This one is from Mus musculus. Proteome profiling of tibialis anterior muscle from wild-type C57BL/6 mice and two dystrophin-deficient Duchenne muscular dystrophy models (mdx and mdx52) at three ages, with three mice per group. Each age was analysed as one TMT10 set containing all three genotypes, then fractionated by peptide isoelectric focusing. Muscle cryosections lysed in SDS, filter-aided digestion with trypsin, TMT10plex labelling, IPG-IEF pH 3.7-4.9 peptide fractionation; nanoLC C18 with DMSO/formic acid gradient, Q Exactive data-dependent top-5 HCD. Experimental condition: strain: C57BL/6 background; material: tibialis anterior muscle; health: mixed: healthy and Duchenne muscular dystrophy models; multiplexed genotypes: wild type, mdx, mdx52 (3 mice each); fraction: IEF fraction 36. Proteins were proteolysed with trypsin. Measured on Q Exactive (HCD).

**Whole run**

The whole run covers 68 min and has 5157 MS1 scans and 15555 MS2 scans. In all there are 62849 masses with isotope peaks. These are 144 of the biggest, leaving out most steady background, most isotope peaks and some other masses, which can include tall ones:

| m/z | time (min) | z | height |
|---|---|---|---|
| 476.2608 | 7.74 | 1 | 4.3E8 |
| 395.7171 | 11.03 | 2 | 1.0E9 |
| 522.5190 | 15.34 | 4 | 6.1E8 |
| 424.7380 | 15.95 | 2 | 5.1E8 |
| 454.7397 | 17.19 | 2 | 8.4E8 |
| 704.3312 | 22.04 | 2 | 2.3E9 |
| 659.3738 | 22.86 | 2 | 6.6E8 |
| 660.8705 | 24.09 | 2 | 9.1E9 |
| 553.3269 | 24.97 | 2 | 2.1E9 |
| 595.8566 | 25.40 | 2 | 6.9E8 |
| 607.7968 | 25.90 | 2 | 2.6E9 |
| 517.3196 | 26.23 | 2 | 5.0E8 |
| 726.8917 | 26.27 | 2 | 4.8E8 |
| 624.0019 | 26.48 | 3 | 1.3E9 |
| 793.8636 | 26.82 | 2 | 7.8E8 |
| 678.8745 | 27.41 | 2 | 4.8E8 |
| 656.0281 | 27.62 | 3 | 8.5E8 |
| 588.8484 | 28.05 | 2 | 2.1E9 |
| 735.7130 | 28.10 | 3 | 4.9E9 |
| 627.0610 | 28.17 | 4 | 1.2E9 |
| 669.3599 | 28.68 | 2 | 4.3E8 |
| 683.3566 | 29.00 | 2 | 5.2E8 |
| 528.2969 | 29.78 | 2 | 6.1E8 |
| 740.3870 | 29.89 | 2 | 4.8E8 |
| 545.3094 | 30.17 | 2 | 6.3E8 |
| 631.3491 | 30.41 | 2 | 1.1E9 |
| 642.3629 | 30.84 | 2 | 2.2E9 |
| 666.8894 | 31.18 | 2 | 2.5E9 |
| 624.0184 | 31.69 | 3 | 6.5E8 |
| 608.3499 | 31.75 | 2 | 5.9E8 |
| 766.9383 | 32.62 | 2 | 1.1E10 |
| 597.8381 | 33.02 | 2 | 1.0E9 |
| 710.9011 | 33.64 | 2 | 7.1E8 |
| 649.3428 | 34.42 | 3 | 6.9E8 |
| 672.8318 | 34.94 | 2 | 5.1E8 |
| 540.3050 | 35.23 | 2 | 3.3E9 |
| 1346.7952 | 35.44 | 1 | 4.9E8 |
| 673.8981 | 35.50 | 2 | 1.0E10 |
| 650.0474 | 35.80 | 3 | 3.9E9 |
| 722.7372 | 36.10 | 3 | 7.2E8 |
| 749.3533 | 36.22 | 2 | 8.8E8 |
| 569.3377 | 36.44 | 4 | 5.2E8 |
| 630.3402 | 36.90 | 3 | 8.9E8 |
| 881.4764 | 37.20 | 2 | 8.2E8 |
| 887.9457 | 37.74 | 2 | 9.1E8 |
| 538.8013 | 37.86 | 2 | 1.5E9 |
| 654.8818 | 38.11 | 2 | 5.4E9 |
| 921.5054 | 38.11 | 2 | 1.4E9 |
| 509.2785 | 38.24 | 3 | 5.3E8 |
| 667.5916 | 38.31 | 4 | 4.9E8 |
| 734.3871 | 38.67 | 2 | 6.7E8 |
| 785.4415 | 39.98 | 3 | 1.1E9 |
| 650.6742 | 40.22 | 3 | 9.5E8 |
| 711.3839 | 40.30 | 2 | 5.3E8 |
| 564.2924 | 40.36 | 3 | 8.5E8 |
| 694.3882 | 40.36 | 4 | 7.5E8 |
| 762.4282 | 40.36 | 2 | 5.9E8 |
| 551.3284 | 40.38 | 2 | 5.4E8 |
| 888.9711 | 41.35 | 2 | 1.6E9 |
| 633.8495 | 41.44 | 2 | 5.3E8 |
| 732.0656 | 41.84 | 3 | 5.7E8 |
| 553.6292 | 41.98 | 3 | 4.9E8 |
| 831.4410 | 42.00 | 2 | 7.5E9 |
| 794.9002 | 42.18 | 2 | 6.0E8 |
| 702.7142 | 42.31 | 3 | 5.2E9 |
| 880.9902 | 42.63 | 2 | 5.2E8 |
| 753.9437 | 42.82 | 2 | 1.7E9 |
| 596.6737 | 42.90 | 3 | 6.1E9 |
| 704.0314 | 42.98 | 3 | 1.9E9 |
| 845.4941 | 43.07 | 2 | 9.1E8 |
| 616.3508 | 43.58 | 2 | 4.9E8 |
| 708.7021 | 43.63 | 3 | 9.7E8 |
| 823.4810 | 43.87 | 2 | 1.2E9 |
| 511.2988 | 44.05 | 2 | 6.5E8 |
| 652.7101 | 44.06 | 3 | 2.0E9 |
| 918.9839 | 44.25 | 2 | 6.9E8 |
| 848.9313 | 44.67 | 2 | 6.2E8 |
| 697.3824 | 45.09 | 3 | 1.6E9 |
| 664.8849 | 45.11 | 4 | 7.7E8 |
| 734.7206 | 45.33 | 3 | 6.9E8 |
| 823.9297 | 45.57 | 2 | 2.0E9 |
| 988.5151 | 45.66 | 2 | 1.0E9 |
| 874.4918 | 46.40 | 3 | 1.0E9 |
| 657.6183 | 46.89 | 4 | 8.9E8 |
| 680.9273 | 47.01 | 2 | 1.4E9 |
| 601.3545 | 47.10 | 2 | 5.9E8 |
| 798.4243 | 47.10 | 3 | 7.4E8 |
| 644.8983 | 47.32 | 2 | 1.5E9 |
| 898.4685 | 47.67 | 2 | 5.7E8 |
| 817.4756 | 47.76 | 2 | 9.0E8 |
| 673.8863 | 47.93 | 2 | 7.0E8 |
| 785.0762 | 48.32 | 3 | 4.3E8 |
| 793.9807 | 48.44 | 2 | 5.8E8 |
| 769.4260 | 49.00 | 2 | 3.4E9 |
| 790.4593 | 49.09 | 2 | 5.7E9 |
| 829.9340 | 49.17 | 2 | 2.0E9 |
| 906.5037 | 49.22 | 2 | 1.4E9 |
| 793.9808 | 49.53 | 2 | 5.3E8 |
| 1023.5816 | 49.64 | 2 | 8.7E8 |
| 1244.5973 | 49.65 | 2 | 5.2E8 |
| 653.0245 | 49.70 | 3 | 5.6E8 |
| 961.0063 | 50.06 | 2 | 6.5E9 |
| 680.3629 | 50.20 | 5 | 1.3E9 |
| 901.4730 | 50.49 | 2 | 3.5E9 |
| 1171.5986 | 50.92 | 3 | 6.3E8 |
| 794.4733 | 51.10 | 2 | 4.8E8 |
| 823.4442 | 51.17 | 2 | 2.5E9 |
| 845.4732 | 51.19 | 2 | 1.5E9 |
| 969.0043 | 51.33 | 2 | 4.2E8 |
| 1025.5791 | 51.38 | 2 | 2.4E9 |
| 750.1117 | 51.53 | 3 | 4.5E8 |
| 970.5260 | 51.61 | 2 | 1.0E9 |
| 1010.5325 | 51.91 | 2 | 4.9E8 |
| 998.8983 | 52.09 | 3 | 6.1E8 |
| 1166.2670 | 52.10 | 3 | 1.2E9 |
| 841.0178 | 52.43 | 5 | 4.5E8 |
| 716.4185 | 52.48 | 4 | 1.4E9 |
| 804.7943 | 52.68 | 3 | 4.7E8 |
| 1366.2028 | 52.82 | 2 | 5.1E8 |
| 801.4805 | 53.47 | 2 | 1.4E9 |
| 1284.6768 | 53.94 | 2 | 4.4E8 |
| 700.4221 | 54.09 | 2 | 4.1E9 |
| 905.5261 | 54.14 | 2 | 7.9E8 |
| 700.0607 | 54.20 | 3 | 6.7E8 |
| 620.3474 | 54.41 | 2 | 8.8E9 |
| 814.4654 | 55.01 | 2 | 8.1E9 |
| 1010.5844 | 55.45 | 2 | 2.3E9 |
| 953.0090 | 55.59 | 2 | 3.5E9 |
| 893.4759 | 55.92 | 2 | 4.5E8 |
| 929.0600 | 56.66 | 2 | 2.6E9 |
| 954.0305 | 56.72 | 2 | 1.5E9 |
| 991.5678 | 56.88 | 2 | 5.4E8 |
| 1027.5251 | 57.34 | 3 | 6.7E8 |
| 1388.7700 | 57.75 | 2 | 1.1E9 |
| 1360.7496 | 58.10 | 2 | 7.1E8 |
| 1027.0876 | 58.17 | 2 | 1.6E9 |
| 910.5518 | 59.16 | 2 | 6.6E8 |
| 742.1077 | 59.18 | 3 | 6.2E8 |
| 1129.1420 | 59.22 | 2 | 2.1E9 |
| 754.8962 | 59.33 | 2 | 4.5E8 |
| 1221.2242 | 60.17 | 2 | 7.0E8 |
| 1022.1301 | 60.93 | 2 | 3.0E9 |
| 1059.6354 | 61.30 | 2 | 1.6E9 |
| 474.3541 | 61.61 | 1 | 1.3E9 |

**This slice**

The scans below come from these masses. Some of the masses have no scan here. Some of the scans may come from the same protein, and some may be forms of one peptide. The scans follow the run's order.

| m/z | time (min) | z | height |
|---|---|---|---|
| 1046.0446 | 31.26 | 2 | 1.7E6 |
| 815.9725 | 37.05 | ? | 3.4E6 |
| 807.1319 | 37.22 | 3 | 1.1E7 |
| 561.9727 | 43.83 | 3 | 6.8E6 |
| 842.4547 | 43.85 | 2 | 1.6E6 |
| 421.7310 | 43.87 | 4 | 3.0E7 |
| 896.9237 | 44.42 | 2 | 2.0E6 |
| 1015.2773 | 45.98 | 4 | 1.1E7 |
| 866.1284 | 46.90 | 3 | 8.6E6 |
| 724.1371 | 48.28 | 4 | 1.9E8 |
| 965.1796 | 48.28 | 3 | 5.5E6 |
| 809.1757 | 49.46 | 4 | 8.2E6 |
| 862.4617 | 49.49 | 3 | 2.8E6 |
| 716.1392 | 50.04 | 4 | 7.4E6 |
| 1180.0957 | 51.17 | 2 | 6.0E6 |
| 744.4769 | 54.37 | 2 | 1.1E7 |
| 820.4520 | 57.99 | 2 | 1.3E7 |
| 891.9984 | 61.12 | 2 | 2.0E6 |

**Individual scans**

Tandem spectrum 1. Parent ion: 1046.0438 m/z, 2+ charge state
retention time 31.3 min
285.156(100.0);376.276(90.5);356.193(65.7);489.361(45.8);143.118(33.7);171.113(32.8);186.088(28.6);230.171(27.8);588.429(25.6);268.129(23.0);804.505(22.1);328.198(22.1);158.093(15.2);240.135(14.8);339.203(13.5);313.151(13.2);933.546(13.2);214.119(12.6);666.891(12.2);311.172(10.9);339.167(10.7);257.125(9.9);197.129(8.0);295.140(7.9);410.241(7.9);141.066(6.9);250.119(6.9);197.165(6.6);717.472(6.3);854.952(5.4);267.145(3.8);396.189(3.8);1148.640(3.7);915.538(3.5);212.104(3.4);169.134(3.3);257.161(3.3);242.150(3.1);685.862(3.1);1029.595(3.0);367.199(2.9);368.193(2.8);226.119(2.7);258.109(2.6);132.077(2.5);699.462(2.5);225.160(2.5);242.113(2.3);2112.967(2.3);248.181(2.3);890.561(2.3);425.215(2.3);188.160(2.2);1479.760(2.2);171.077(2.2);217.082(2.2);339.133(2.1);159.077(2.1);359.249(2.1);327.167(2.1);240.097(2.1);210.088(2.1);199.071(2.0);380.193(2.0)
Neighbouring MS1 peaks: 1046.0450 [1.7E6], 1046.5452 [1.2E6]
Interpreted peaks: 141.066 -> internal GT-H2O | 143.118 -> a2 | 158.093 -> internal NA-CO | 159.077 -> internal GT | 171.113 -> b2 | 186.088 -> internal NA | 199.071 -> internal SE-H2O | 214.119 -> internal VN | 217.082 -> internal SE | 230.171 -> whole tag | 240.097 -> internal QE-H2O | 257.161 -> a3 | 258.109 -> internal QE | 267.145 -> b3-H2O | 268.129 -> b3-NH3 | 285.156 -> b3 | 328.198 -> a4 | 339.167 -> b4-NH3 | 356.193 -> b4 | 359.249 -> y1-NH3 | 376.276 -> y1 | 489.361 -> y2 | 588.429 -> y3 | 699.462 -> y4-H2O | 717.472 -> y4 | 804.505 -> y5 | 915.538 -> y6-H2O | 933.546 -> y6 | 1148.640 -> y8
Peptide: AVNAVGTSENSQESEVIK[+229.1629] (prob. 0.99)
Source protein: Myomesin 2 (Myom2, Q14BI5)

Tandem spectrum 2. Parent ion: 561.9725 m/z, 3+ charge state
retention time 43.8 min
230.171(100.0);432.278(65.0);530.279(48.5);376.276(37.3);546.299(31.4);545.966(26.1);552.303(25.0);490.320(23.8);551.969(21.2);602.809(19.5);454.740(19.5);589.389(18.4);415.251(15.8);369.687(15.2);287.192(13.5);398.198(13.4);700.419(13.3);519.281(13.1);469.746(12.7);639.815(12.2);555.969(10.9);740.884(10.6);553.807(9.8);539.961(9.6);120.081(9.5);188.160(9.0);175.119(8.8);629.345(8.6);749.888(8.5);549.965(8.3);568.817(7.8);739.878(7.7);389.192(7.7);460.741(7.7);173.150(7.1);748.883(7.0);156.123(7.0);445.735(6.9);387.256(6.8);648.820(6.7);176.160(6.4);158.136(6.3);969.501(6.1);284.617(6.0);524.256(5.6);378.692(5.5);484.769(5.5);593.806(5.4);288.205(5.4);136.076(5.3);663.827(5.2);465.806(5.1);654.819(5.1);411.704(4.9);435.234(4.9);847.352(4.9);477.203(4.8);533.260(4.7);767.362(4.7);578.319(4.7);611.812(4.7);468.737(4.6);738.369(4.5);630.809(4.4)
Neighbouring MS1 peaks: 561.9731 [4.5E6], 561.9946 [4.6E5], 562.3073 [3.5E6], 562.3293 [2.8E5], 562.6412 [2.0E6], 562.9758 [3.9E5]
Interpreted peaks: 230.171 -> whole tag | 287.192 -> b1 | 369.687 -> y5-H2O 2+ | 376.276 -> y1 | 378.692 -> y5 2+ | 387.256 -> a2 | 415.251 -> b2 | 435.234 -> y6 2+ | 484.769 -> y7 2+ | 490.320 -> y3 | 519.281 -> y8-H2O 2+ | 530.279 -> b3 | 555.969 -> precursor-H2O 3+ | 568.817 -> y9-H2O 2+ | 589.389 -> y4 | 629.345 -> b4 | 738.369 -> y5-H2O
Peptide: [+229.1629]-GQDVSVLEVGGK[+229.1629] and a calcium ion in place of two protons (+37.947 Da), position not fixed by the fragments (prob. 0.90)
Source protein: Myomesin 2 (Myom2, Q14BI5)

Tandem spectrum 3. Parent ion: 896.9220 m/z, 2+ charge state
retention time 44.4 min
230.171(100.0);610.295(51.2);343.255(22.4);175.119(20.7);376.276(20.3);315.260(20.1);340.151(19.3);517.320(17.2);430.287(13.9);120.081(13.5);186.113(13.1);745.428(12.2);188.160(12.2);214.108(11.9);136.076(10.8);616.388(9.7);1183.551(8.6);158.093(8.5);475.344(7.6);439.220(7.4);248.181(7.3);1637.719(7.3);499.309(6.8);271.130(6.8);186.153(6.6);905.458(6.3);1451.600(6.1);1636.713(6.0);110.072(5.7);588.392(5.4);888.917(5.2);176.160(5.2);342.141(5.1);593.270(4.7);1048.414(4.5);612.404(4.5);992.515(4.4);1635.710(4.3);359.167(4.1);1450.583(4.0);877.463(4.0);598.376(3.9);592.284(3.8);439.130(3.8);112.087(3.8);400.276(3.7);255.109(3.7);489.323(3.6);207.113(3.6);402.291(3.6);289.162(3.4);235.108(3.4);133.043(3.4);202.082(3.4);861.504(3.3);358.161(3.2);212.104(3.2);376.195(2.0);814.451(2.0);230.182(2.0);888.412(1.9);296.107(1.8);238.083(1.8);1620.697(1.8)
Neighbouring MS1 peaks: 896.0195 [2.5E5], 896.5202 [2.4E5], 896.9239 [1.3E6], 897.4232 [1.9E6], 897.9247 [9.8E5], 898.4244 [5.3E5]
Interpreted peaks: 112.087 -> imm R-NH3 | 120.081 -> imm F | 133.043 -> imm C(cam) | 136.076 -> imm Y | 158.093 -> y1-NH3 | 175.119 -> y1 | 202.082 -> internal SN | 207.113 -> internal SF-CO | 230.171 -> whole tag | 235.108 -> internal SF | 289.162 -> y2 | 315.260 -> a1 | 343.255 -> b1 | 359.167 -> y3-NH3 | 376.195 -> y3 | 402.291 -> a2 | 430.287 -> b2 | 439.130 -> internal C[+57.0215]YD | 489.323 -> a3 | 499.309 -> b3-H2O | 517.320 -> b3 | 588.392 -> a4 | 592.284 -> y5-H2O | 593.270 -> y5-NH3 | 598.376 -> b4-H2O | 610.295 -> y5 | 616.388 -> b4 | 745.428 -> b5 | 877.463 -> a6 | 888.412 -> precursor-NH3 2+ | 905.458 -> b6 | 1048.414 -> y8 | 1183.551 -> b8 | 1450.583 -> y12
Peptide: [+229.1629]-LSSVEC[+57.0215]YDSFSNR (prob. 0.99)
Source protein: Kelch-like protein 24 (Klhl24, Q8BRG6)

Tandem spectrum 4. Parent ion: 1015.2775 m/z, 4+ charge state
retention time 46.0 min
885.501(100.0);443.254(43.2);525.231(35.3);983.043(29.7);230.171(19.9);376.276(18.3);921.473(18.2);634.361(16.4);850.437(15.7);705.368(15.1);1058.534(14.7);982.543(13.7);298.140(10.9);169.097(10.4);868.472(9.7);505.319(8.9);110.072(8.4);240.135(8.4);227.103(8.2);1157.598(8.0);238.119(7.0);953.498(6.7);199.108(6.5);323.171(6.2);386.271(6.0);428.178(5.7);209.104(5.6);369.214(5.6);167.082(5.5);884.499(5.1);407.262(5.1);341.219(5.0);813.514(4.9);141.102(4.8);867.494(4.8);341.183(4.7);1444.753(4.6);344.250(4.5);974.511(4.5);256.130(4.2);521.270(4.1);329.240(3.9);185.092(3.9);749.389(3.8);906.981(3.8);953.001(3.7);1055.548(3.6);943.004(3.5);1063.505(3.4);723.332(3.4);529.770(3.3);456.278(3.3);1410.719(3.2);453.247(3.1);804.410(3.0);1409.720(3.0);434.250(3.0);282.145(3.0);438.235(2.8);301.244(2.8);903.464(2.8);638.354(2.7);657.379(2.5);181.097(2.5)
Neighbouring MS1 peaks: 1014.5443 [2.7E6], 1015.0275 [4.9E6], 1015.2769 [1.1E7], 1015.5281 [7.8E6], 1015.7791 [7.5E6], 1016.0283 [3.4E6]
Interpreted peaks: 110.072 -> imm H | 141.102 -> internal PA-CO | 167.082 -> internal SP-H2O | 169.097 -> internal PA | 181.097 -> internal PT-H2O | 185.092 -> internal SP | 199.108 -> internal PT | 209.104 -> internal HA | 227.103 -> internal PE | 230.171 -> whole tag | 238.119 -> internal APS-H2O | 240.135 -> internal PAA | 256.130 -> internal APS | 282.145 -> internal PPS | 298.140 -> internal PEA | 341.183 -> internal TPAA | 369.214 -> internal PSAI | 376.276 -> y1 | 386.271 -> b1 | 428.178 -> internal PSQD | 434.250 -> b6-H2O 2+ | 438.235 -> internal PTPAA | 443.254 -> b6 2+ | 453.247 -> y10 3+ | 456.278 -> b2-NH3 | 505.319 -> y2 | 525.231 -> internal PPSQD | 529.770 -> y7 2+ | 634.361 -> y3 | 705.368 -> b11 2+ | 749.389 -> y4 | 804.410 -> b13 2+ | 850.437 -> y5 | 867.494 -> b6-H2O | 868.472 -> b6-NH3 | 885.501 -> b6 | 903.464 -> y6-H2O | 906.981 -> y15 2+ | 921.473 -> y6 | 974.511 -> b17 2+ | 1055.548 -> y18 2+ | 1058.534 -> y7 | 1157.598 -> y8 | 1409.720 -> b11 | 1410.719 -> b11 isotope | 1444.753 -> y11
Peptide: [+229.1629]-RSPLSDPPSQDPTPAATPEAPSAISTVVHATDEEK[+229.1629] selected as M+1 (prob. 0.99)
Source protein: Transforming, acidic coiled-coil containing protein 2 (Tacc2, E9Q8T1)

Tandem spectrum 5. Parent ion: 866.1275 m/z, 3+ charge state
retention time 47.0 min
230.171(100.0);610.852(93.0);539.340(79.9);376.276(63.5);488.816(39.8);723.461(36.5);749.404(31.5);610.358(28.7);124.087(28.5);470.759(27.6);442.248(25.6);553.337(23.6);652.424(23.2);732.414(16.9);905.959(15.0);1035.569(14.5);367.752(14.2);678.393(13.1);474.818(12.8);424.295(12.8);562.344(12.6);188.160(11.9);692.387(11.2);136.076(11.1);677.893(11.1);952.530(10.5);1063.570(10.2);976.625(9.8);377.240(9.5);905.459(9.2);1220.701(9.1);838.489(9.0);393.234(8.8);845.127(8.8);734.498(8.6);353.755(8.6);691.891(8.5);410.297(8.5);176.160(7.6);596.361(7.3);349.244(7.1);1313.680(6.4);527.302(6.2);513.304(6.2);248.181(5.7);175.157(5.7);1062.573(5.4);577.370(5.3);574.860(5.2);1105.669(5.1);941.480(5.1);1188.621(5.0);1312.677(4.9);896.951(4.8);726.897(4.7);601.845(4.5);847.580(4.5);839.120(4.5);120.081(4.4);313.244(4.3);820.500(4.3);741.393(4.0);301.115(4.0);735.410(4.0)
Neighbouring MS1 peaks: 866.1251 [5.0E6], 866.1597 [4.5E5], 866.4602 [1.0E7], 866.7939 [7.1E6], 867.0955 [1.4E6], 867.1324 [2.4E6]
Interpreted peaks: 120.081 -> imm F | 136.076 -> imm Y | 230.171 -> whole tag | 301.115 -> internal NDA | 349.244 -> a1 | 367.752 -> b2 2+ | 376.276 -> y1 | 377.240 -> b1 | 424.295 -> b3 2+ | 488.816 -> b4 2+ | 539.340 -> y2 | 553.337 -> b5 2+ | 601.845 -> b6-H2O 2+ | 610.852 -> b6 2+ | 652.424 -> y3 | 692.387 -> b7 2+ | 723.461 -> y4 | 734.498 -> b2 | 749.404 -> b8 2+ | 838.489 -> y5 | 847.580 -> b3 | 952.530 -> y6 | 976.625 -> b4 | 1035.569 -> y7-CH4SO | 1105.669 -> b5 | 1220.701 -> b6 | 1312.677 -> y9-CH4SO | 1313.680 -> y9-CH4SO isotope
Peptide: [+229.1629]-FK[+229.1629]LEEN[+0.9840]YNM[+15.9949]NDALYK[+229.1629] (prob. 0.80); else [+229.1629]-FK[+229.1629]LEENYN[+0.9840]M[+15.9949]NDALYK[+229.1629] (prob. 0.20)
Same sequence; the site is what is uncertain.
Source protein: Serpin B6 (Serpinb6, Q60854)

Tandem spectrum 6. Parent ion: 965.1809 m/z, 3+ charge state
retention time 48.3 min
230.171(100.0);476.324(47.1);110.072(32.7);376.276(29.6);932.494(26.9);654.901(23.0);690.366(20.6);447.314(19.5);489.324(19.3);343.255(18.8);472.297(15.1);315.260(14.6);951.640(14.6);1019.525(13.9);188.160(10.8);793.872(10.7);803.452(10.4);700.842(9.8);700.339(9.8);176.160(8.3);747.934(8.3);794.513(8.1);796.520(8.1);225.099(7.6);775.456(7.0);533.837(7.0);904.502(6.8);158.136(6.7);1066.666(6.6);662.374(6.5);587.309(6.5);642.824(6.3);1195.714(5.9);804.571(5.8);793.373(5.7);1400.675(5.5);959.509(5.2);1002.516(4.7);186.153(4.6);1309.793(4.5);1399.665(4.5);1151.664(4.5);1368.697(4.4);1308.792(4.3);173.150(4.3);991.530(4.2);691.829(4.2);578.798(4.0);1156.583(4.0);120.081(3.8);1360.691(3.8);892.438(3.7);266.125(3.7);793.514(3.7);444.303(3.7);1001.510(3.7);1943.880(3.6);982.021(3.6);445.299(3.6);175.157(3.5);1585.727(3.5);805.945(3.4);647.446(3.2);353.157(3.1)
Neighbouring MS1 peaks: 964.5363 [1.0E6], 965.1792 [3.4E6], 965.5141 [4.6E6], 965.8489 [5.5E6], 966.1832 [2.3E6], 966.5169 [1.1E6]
Interpreted peaks: 110.072 -> imm H | 120.081 -> imm F | 225.099 -> internal SH | 230.171 -> whole tag | 266.125 -> internal HQ | 315.260 -> a1 | 343.255 -> b1 | 353.157 -> internal SHQ | 376.276 -> y1 | 444.303 -> a2 | 447.314 -> y2 | 472.297 -> b2 | 476.324 -> y4 2+ | 533.837 -> y5 2+ | 578.798 -> b7 2+ | 642.824 -> b8 2+ | 654.901 -> y7 2+ | 662.374 -> a3 | 690.366 -> b3 | 691.829 -> b9-NH3 2+ | 700.339 -> b9 2+ | 700.842 -> b9 2+ isotope | 747.934 -> y9 2+ | 775.456 -> a4 | 793.373 -> b11 2+ | 793.872 -> b11 2+ isotope | 803.452 -> b4 | 804.571 -> y3 | 904.502 -> a5 | 932.494 -> b5 | 951.640 -> y4 | 959.509 -> precursor-NH3 3+ | 991.530 -> a6 | 1001.510 -> b6-H2O | 1019.525 -> b6 | 1066.666 -> y5 | 1156.583 -> b7 | 1195.714 -> y6 | 1308.792 -> y7 | 1309.793 -> y7 isotope | 1399.665 -> b9 | 1400.675 -> b9 isotope | 1585.727 -> b11
Peptide: [+229.1629]-IEW[+31.9898]LESHQDADIEDFK[+229.1629]AK[+229.1629] (prob. 0.90)
Source protein: Endoplasmic reticulum chaperone BiP (Hspa5, P20029)

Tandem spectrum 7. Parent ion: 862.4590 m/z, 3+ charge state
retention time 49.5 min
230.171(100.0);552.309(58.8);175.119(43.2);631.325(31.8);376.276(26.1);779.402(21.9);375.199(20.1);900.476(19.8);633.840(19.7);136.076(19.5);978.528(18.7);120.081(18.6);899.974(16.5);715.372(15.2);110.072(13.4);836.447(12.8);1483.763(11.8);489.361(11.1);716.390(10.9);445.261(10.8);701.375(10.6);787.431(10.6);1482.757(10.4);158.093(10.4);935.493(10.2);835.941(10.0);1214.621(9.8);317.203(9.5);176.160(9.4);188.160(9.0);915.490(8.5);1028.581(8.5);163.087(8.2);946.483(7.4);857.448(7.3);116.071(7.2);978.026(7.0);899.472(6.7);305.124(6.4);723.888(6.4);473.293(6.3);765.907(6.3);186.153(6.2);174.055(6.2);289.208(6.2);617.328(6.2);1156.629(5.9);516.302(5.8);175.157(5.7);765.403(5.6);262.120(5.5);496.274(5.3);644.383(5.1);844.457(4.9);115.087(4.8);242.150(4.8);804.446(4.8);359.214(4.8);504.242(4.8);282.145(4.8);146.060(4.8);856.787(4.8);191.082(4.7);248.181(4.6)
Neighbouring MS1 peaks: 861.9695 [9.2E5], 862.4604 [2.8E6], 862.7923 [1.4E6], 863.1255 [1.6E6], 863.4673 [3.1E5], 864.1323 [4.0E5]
Interpreted peaks: 136.076 -> imm Y | 158.093 -> y1-NH3 | 175.119 -> y1 | 230.171 -> whole tag | 242.150 -> internal QL | 289.208 -> a1 | 317.203 -> b1 | 375.199 -> y3 | 445.261 -> b2 | 473.293 -> internal DK[+229.1629] | 504.242 -> y4 | 516.302 -> b3 | 552.309 -> b6 2+ | 617.328 -> y5 | 631.325 -> b4 | 633.840 -> b7 2+ | 715.372 -> b8 2+ | 716.390 -> y6 | 779.402 -> b9 2+ | 787.431 -> y7 | 835.941 -> b10 2+ | 836.447 -> b10 2+ isotope | 856.787 -> precursor-NH3 3+ | 899.974 -> b11 2+ | 900.476 -> b11 2+ isotope | 915.490 -> y8 | 935.493 -> b12 2+ | 978.026 -> y14 2+ | 1028.581 -> y9 | 1156.629 -> y10 | 1482.757 -> y12 | 1483.763 -> y12 isotope
Peptide: [+229.1629]-SQADK[+229.1629]DYYQLQAVLEAER (prob. 0.99)
Source protein: Rho-associated protein kinase 1 (Rock1, P70335)

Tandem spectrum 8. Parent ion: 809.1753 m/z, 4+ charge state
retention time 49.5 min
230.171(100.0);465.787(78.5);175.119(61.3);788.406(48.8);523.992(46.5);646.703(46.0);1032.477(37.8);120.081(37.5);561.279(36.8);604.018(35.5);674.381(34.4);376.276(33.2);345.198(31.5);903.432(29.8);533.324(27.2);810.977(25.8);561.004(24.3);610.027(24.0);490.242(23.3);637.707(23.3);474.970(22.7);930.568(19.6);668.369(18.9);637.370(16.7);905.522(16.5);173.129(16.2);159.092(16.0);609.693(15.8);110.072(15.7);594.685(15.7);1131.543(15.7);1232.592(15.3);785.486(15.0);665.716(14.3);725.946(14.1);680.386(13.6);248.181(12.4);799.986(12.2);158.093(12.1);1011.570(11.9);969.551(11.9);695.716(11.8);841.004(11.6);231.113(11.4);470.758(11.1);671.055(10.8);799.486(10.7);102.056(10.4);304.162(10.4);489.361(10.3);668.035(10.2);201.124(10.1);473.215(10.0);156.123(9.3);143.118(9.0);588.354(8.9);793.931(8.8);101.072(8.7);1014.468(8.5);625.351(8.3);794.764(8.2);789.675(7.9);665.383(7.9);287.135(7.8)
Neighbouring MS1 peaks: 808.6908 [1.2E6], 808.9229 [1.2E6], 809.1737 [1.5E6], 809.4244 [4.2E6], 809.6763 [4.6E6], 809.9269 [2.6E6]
Interpreted peaks: 101.072 -> imm Q | 102.056 -> imm E | 120.081 -> imm F | 158.093 -> y1-NH3 | 159.092 -> imm W | 173.129 -> internal TV-CO | 175.119 -> y1 | 201.124 -> internal TV | 230.171 -> whole tag | 287.135 -> y2-NH3 | 304.162 -> y2 | 345.198 -> b1 | 465.787 -> b4 2+ | 473.215 -> y3-NH3 | 490.242 -> y3 | 533.324 -> b7 3+ | 561.279 -> y4 | 625.351 -> b9 3+ | 668.035 -> b10 3+ | 668.369 -> b10 3+ isotope | 725.946 -> b6 2+ | 788.406 -> y6 | 799.486 -> b7 2+ | 799.986 -> b7 2+ isotope | 903.432 -> y7 | 930.568 -> b4 | 1014.468 -> y8-H2O | 1032.477 -> y8 | 1131.543 -> y9 | 1232.592 -> y10
Peptide: [+229.1629]-DK[+229.1629]LDK[+229.1629]YFM[+15.9949]EQTVEDNLAWER (prob. 0.99)
Source protein: Myomesin 2 (Myom2, Q14BI5)

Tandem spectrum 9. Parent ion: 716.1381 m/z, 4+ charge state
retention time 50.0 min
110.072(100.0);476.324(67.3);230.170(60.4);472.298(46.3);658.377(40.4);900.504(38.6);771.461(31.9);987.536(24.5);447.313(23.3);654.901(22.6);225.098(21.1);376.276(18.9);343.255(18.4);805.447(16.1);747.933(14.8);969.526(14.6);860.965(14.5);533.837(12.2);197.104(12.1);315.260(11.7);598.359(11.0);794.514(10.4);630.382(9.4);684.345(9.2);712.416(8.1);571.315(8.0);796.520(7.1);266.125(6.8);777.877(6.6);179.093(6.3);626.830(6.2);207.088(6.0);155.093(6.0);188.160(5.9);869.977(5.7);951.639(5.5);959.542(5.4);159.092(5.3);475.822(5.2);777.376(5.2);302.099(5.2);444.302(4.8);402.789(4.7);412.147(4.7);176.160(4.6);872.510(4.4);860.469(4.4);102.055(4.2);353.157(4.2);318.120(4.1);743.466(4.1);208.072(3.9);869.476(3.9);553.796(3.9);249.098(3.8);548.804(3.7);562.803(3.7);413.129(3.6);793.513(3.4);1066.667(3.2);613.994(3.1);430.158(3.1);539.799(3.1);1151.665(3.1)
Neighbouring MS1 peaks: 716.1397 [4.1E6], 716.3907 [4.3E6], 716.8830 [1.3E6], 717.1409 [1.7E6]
Against scan 6, the neutral mass is about 32.00 Da lighter. Shared peaks include scan 6's y1, y2, y4, y4 2+, y5, y5 2+, y7 2+ and y9 2+. Moved by the same mass, divided by the ion's charge: scan 6's b3 to 658.377, b4 to 771.461, b5 to 900.504, b6 to 987.536, b7 2+ to 562.803.
Interpreted peaks: 102.055 -> imm E | 110.072 -> imm H | 159.092 -> imm W | 197.104 -> internal SH-CO | 207.088 -> internal SH-H2O | 225.098 -> internal SH | 230.170 -> whole tag | 266.125 -> internal HQ | 302.099 -> internal DAD | 315.260 -> a1 | 343.255 -> b1 | 353.157 -> internal SHQ | 376.276 -> y1 | 402.789 -> y3 2+ | 430.158 -> internal QDAD | 444.302 -> a2 | 447.313 -> y2 | 472.298 -> b2 | 476.324 -> y4 2+ | 533.837 -> y5 2+ | 553.796 -> b7-H2O 2+ | 562.803 -> b7 2+ | 598.359 -> y6 2+ | 626.830 -> b8 2+ | 630.382 -> a3 | 654.901 -> y7 2+ | 658.377 -> b3 | 684.345 -> b9 2+ | 712.416 -> y8 2+ | 743.466 -> a4 | 747.933 -> y9 2+ | 771.461 -> b4 | 777.376 -> b11 2+ | 777.877 -> b11 2+ isotope | 805.447 -> y10 2+ | 860.469 -> y11-H2O 2+ | 860.965 -> y11-NH3 2+ | 869.476 -> y11 2+ | 869.977 -> y11 2+ isotope | 872.510 -> a5 | 900.504 -> b5 | 951.639 -> y4 | 959.542 -> a6 | 969.526 -> b6-H2O | 987.536 -> b6 | 1066.667 -> y5
Peptide: [+229.1629]-IEWLESHQDADIEDFK[+229.1629]AK[+229.1629] (prob. 0.99)
Source protein: Endoplasmic reticulum chaperone BiP (Hspa5, P20029)

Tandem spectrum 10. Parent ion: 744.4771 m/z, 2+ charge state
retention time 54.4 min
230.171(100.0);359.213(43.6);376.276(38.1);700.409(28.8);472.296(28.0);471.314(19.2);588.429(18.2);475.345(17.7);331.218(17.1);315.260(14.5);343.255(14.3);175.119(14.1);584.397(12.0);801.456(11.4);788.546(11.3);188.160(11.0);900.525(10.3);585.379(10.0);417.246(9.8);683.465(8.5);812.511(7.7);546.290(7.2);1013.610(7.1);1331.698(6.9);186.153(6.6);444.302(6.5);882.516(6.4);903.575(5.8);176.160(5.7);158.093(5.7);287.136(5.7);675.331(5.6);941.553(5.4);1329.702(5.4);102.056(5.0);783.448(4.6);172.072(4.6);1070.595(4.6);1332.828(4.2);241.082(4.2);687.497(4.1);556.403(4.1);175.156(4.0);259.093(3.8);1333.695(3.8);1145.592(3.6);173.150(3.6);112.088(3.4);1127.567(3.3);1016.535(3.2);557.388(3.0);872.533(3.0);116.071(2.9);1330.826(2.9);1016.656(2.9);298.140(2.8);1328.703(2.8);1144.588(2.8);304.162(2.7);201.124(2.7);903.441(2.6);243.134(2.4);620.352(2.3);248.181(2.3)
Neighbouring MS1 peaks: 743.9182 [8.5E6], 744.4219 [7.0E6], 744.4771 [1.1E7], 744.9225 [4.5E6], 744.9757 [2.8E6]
Interpreted peaks: 102.056 -> imm E | 201.124 -> internal TV | 230.171 -> whole tag | 331.218 -> a1 | 359.213 -> b1 | 376.276 -> y1 | 444.302 -> a2 | 472.296 -> b2 | 475.345 -> y2 | 557.388 -> a3 | 585.379 -> b3 | 588.429 -> y3 | 687.497 -> y4 | 700.409 -> b4 | 783.448 -> b5-H2O | 788.546 -> y5 | 801.456 -> b5 | 872.533 -> a6 | 882.516 -> b6-H2O | 900.525 -> b6 | 903.575 -> y6 | 1013.610 -> b7 | 1016.656 -> y7
Peptide: [+229.1629]-ELIDTVLVK[+229.1629] (prob. 0.99)
Source protein: Baculoviral IAP repeat-containing protein 2 (Birc2, Q62210)

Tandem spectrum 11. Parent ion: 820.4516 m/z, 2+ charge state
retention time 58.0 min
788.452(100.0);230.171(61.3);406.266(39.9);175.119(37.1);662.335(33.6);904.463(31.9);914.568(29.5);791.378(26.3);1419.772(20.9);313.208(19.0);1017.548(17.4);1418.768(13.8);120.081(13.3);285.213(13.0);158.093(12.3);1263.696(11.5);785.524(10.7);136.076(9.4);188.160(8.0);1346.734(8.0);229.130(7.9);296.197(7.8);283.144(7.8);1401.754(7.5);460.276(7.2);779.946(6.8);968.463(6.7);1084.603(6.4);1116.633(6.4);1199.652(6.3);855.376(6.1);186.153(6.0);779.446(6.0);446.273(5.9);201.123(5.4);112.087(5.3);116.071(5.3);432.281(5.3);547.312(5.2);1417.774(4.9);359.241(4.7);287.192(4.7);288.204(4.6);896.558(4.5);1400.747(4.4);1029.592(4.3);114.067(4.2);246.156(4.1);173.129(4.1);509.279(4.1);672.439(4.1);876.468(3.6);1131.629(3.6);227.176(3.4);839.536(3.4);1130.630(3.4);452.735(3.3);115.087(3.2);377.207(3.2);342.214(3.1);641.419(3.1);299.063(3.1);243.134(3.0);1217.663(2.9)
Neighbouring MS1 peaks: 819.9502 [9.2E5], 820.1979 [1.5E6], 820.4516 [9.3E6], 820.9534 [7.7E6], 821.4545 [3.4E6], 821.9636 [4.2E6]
Interpreted peaks: 112.087 -> imm R-NH3 | 120.081 -> imm F | 158.093 -> y1-NH3 | 175.119 -> y1 | 229.130 -> y2-NH3 | 230.171 -> whole tag | 246.156 -> y2 | 342.214 -> y3-NH3 | 359.241 -> y3 | 377.207 -> b1 | 446.273 -> y4 | 460.276 -> b2-CH4SO | 547.312 -> b3-CH4SO | 662.335 -> b4-CH4SO | 672.439 -> y6 | 785.524 -> y7 | 788.452 -> precursor-CH4SO 2+ | 791.378 -> b5-CH4SO | 855.376 -> b5 | 896.558 -> y8-H2O | 904.463 -> b6-CH4SO | 914.568 -> y8 | 968.463 -> b6 | 1017.548 -> b7-CH4SO | 1029.592 -> y9 | 1116.633 -> y10 | 1130.630 -> b8-CH4SO | 1131.629 -> b8-CH4SO isotope | 1217.663 -> b9-CH4SO | 1263.696 -> y11
Peptide: [+229.1629]-M[+15.9949]FSDEILLSLAR (prob. 0.99)
Source protein: Protein O-glucosyltransferase 3 (Poglut3, G5E897)

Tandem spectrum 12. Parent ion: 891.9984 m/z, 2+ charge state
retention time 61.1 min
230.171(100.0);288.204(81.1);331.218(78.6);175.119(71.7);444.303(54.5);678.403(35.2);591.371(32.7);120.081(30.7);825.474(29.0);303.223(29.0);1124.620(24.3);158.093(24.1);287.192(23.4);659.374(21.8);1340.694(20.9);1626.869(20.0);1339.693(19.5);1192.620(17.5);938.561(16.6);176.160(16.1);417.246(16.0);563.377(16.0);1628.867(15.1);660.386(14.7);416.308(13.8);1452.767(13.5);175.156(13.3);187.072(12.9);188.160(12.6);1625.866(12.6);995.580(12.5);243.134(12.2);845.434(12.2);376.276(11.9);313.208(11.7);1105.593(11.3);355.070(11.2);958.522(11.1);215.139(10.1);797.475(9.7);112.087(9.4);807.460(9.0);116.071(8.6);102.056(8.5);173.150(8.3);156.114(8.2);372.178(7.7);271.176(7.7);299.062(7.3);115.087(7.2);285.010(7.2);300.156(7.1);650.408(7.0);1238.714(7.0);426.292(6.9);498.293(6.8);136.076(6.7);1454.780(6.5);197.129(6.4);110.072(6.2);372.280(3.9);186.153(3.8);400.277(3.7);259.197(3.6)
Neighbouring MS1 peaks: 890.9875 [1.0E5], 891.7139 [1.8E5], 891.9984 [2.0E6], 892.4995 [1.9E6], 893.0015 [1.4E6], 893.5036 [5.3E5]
Interpreted peaks: 102.056 -> imm E | 112.087 -> imm R-NH3 | 120.081 -> imm F | 158.093 -> y1-NH3 | 175.119 -> y1 | 187.072 -> internal GE | 215.139 -> internal EI-CO | 230.171 -> whole tag | 243.134 -> internal EI | 271.176 -> y2-NH3 | 288.204 -> y2 | 300.156 -> internal LGE | 303.223 -> a1 | 331.218 -> b1 | 372.178 -> internal EIE | 416.308 -> a2 | 417.246 -> y3 | 426.292 -> b2-H2O | 444.303 -> b2 | 563.377 -> a3 | 591.371 -> b3 | 650.408 -> a4 | 659.374 -> y5 | 678.403 -> b4 | 797.475 -> a5 | 807.460 -> b5-H2O | 825.474 -> b5 | 845.434 -> y7 | 938.561 -> b6 | 958.522 -> y8 | 995.580 -> b7 | 1105.593 -> y9 | 1124.620 -> b8 | 1192.620 -> y10 | 1339.693 -> y11 | 1340.694 -> y11 isotope | 1452.767 -> y12
Peptide: [+229.1629]-TLFSFLGEIEELR (prob. 0.99)
Source protein: Isoform 2 of Splicing regulatory glutamine/lysine-rich protein 1 (Srek1, Q8BZX4-2)

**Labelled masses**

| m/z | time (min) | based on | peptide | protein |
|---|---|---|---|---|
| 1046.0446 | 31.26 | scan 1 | AVNAVGTSENSQESEVIK[+229.1629] | Myom2 |
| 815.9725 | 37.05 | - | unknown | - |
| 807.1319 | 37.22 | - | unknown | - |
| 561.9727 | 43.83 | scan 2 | [+229.1629]-GQDVSVLEVGGK[+229.1629] with a calcium ion in place of two protons (+37.947 Da); the site is not settled | Myom2 |
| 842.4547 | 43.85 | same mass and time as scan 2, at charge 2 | [+229.1629]-GQDVSVLEVGGK[+229.1629] and a calcium ion in place of two protons (+37.947 Da), position not fixed by the fragments | Myom2 |
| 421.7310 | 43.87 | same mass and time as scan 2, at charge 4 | [+229.1629]-GQDVSVLEVGGK[+229.1629] + a calcium ion in place of two protons (+37.947 Da) (site open) | Myom2 |
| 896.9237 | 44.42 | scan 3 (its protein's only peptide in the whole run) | [+229.1629]-LSSVEC[+57.0215]YDSFSNR | Klhl24 (rests on one peptide) |
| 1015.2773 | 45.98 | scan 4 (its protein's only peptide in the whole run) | [+229.1629]-RSPLSDPPSQDPTPAATPEAPSAISTVVHATDEEK[+229.1629] selected as M+1 | Tacc2 (rests on one peptide) |
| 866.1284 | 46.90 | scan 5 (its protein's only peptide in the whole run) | [+229.1629]-FK[+229.1629]LEEN[+0.9840]YNM[+15.9949]NDALYK[+229.1629] (site uncertain) | Serpinb6 (rests on one peptide) |
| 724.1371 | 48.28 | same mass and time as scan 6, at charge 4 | [+229.1629]-IEW[+31.9898]LESHQDADIEDFK[+229.1629]AK[+229.1629] | Hspa5 |
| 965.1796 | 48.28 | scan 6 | [+229.1629]-IEW[+31.9898]LESHQDADIEDFK[+229.1629]AK[+229.1629] | Hspa5 |
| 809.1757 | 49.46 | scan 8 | [+229.1629]-DK[+229.1629]LDK[+229.1629]YFM[+15.9949]EQTVEDNLAWER | Myom2 |
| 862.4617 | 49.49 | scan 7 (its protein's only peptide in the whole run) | [+229.1629]-SQADK[+229.1629]DYYQLQAVLEAER | Rock1 (rests on one peptide) |
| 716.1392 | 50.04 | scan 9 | [+229.1629]-IEWLESHQDADIEDFK[+229.1629]AK[+229.1629] | Hspa5 |
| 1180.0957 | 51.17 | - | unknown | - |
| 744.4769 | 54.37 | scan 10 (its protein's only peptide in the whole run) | [+229.1629]-ELIDTVLVK[+229.1629] | Birc2 (rests on one peptide) |
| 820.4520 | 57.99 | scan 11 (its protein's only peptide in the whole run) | [+229.1629]-M[+15.9949]FSDEILLSLAR | Poglut3 (rests on one peptide) |
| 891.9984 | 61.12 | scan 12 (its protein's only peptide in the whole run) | [+229.1629]-TLFSFLGEIEELR | Srek1 (rests on one peptide) |

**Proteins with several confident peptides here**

- Scans 1, 2 and 8: 3 peptides of Myomesin 2 (Myom2, Q14BI5). These scans cover residues 124-143, 686-703 and 1207-1218 of its 1463 residues.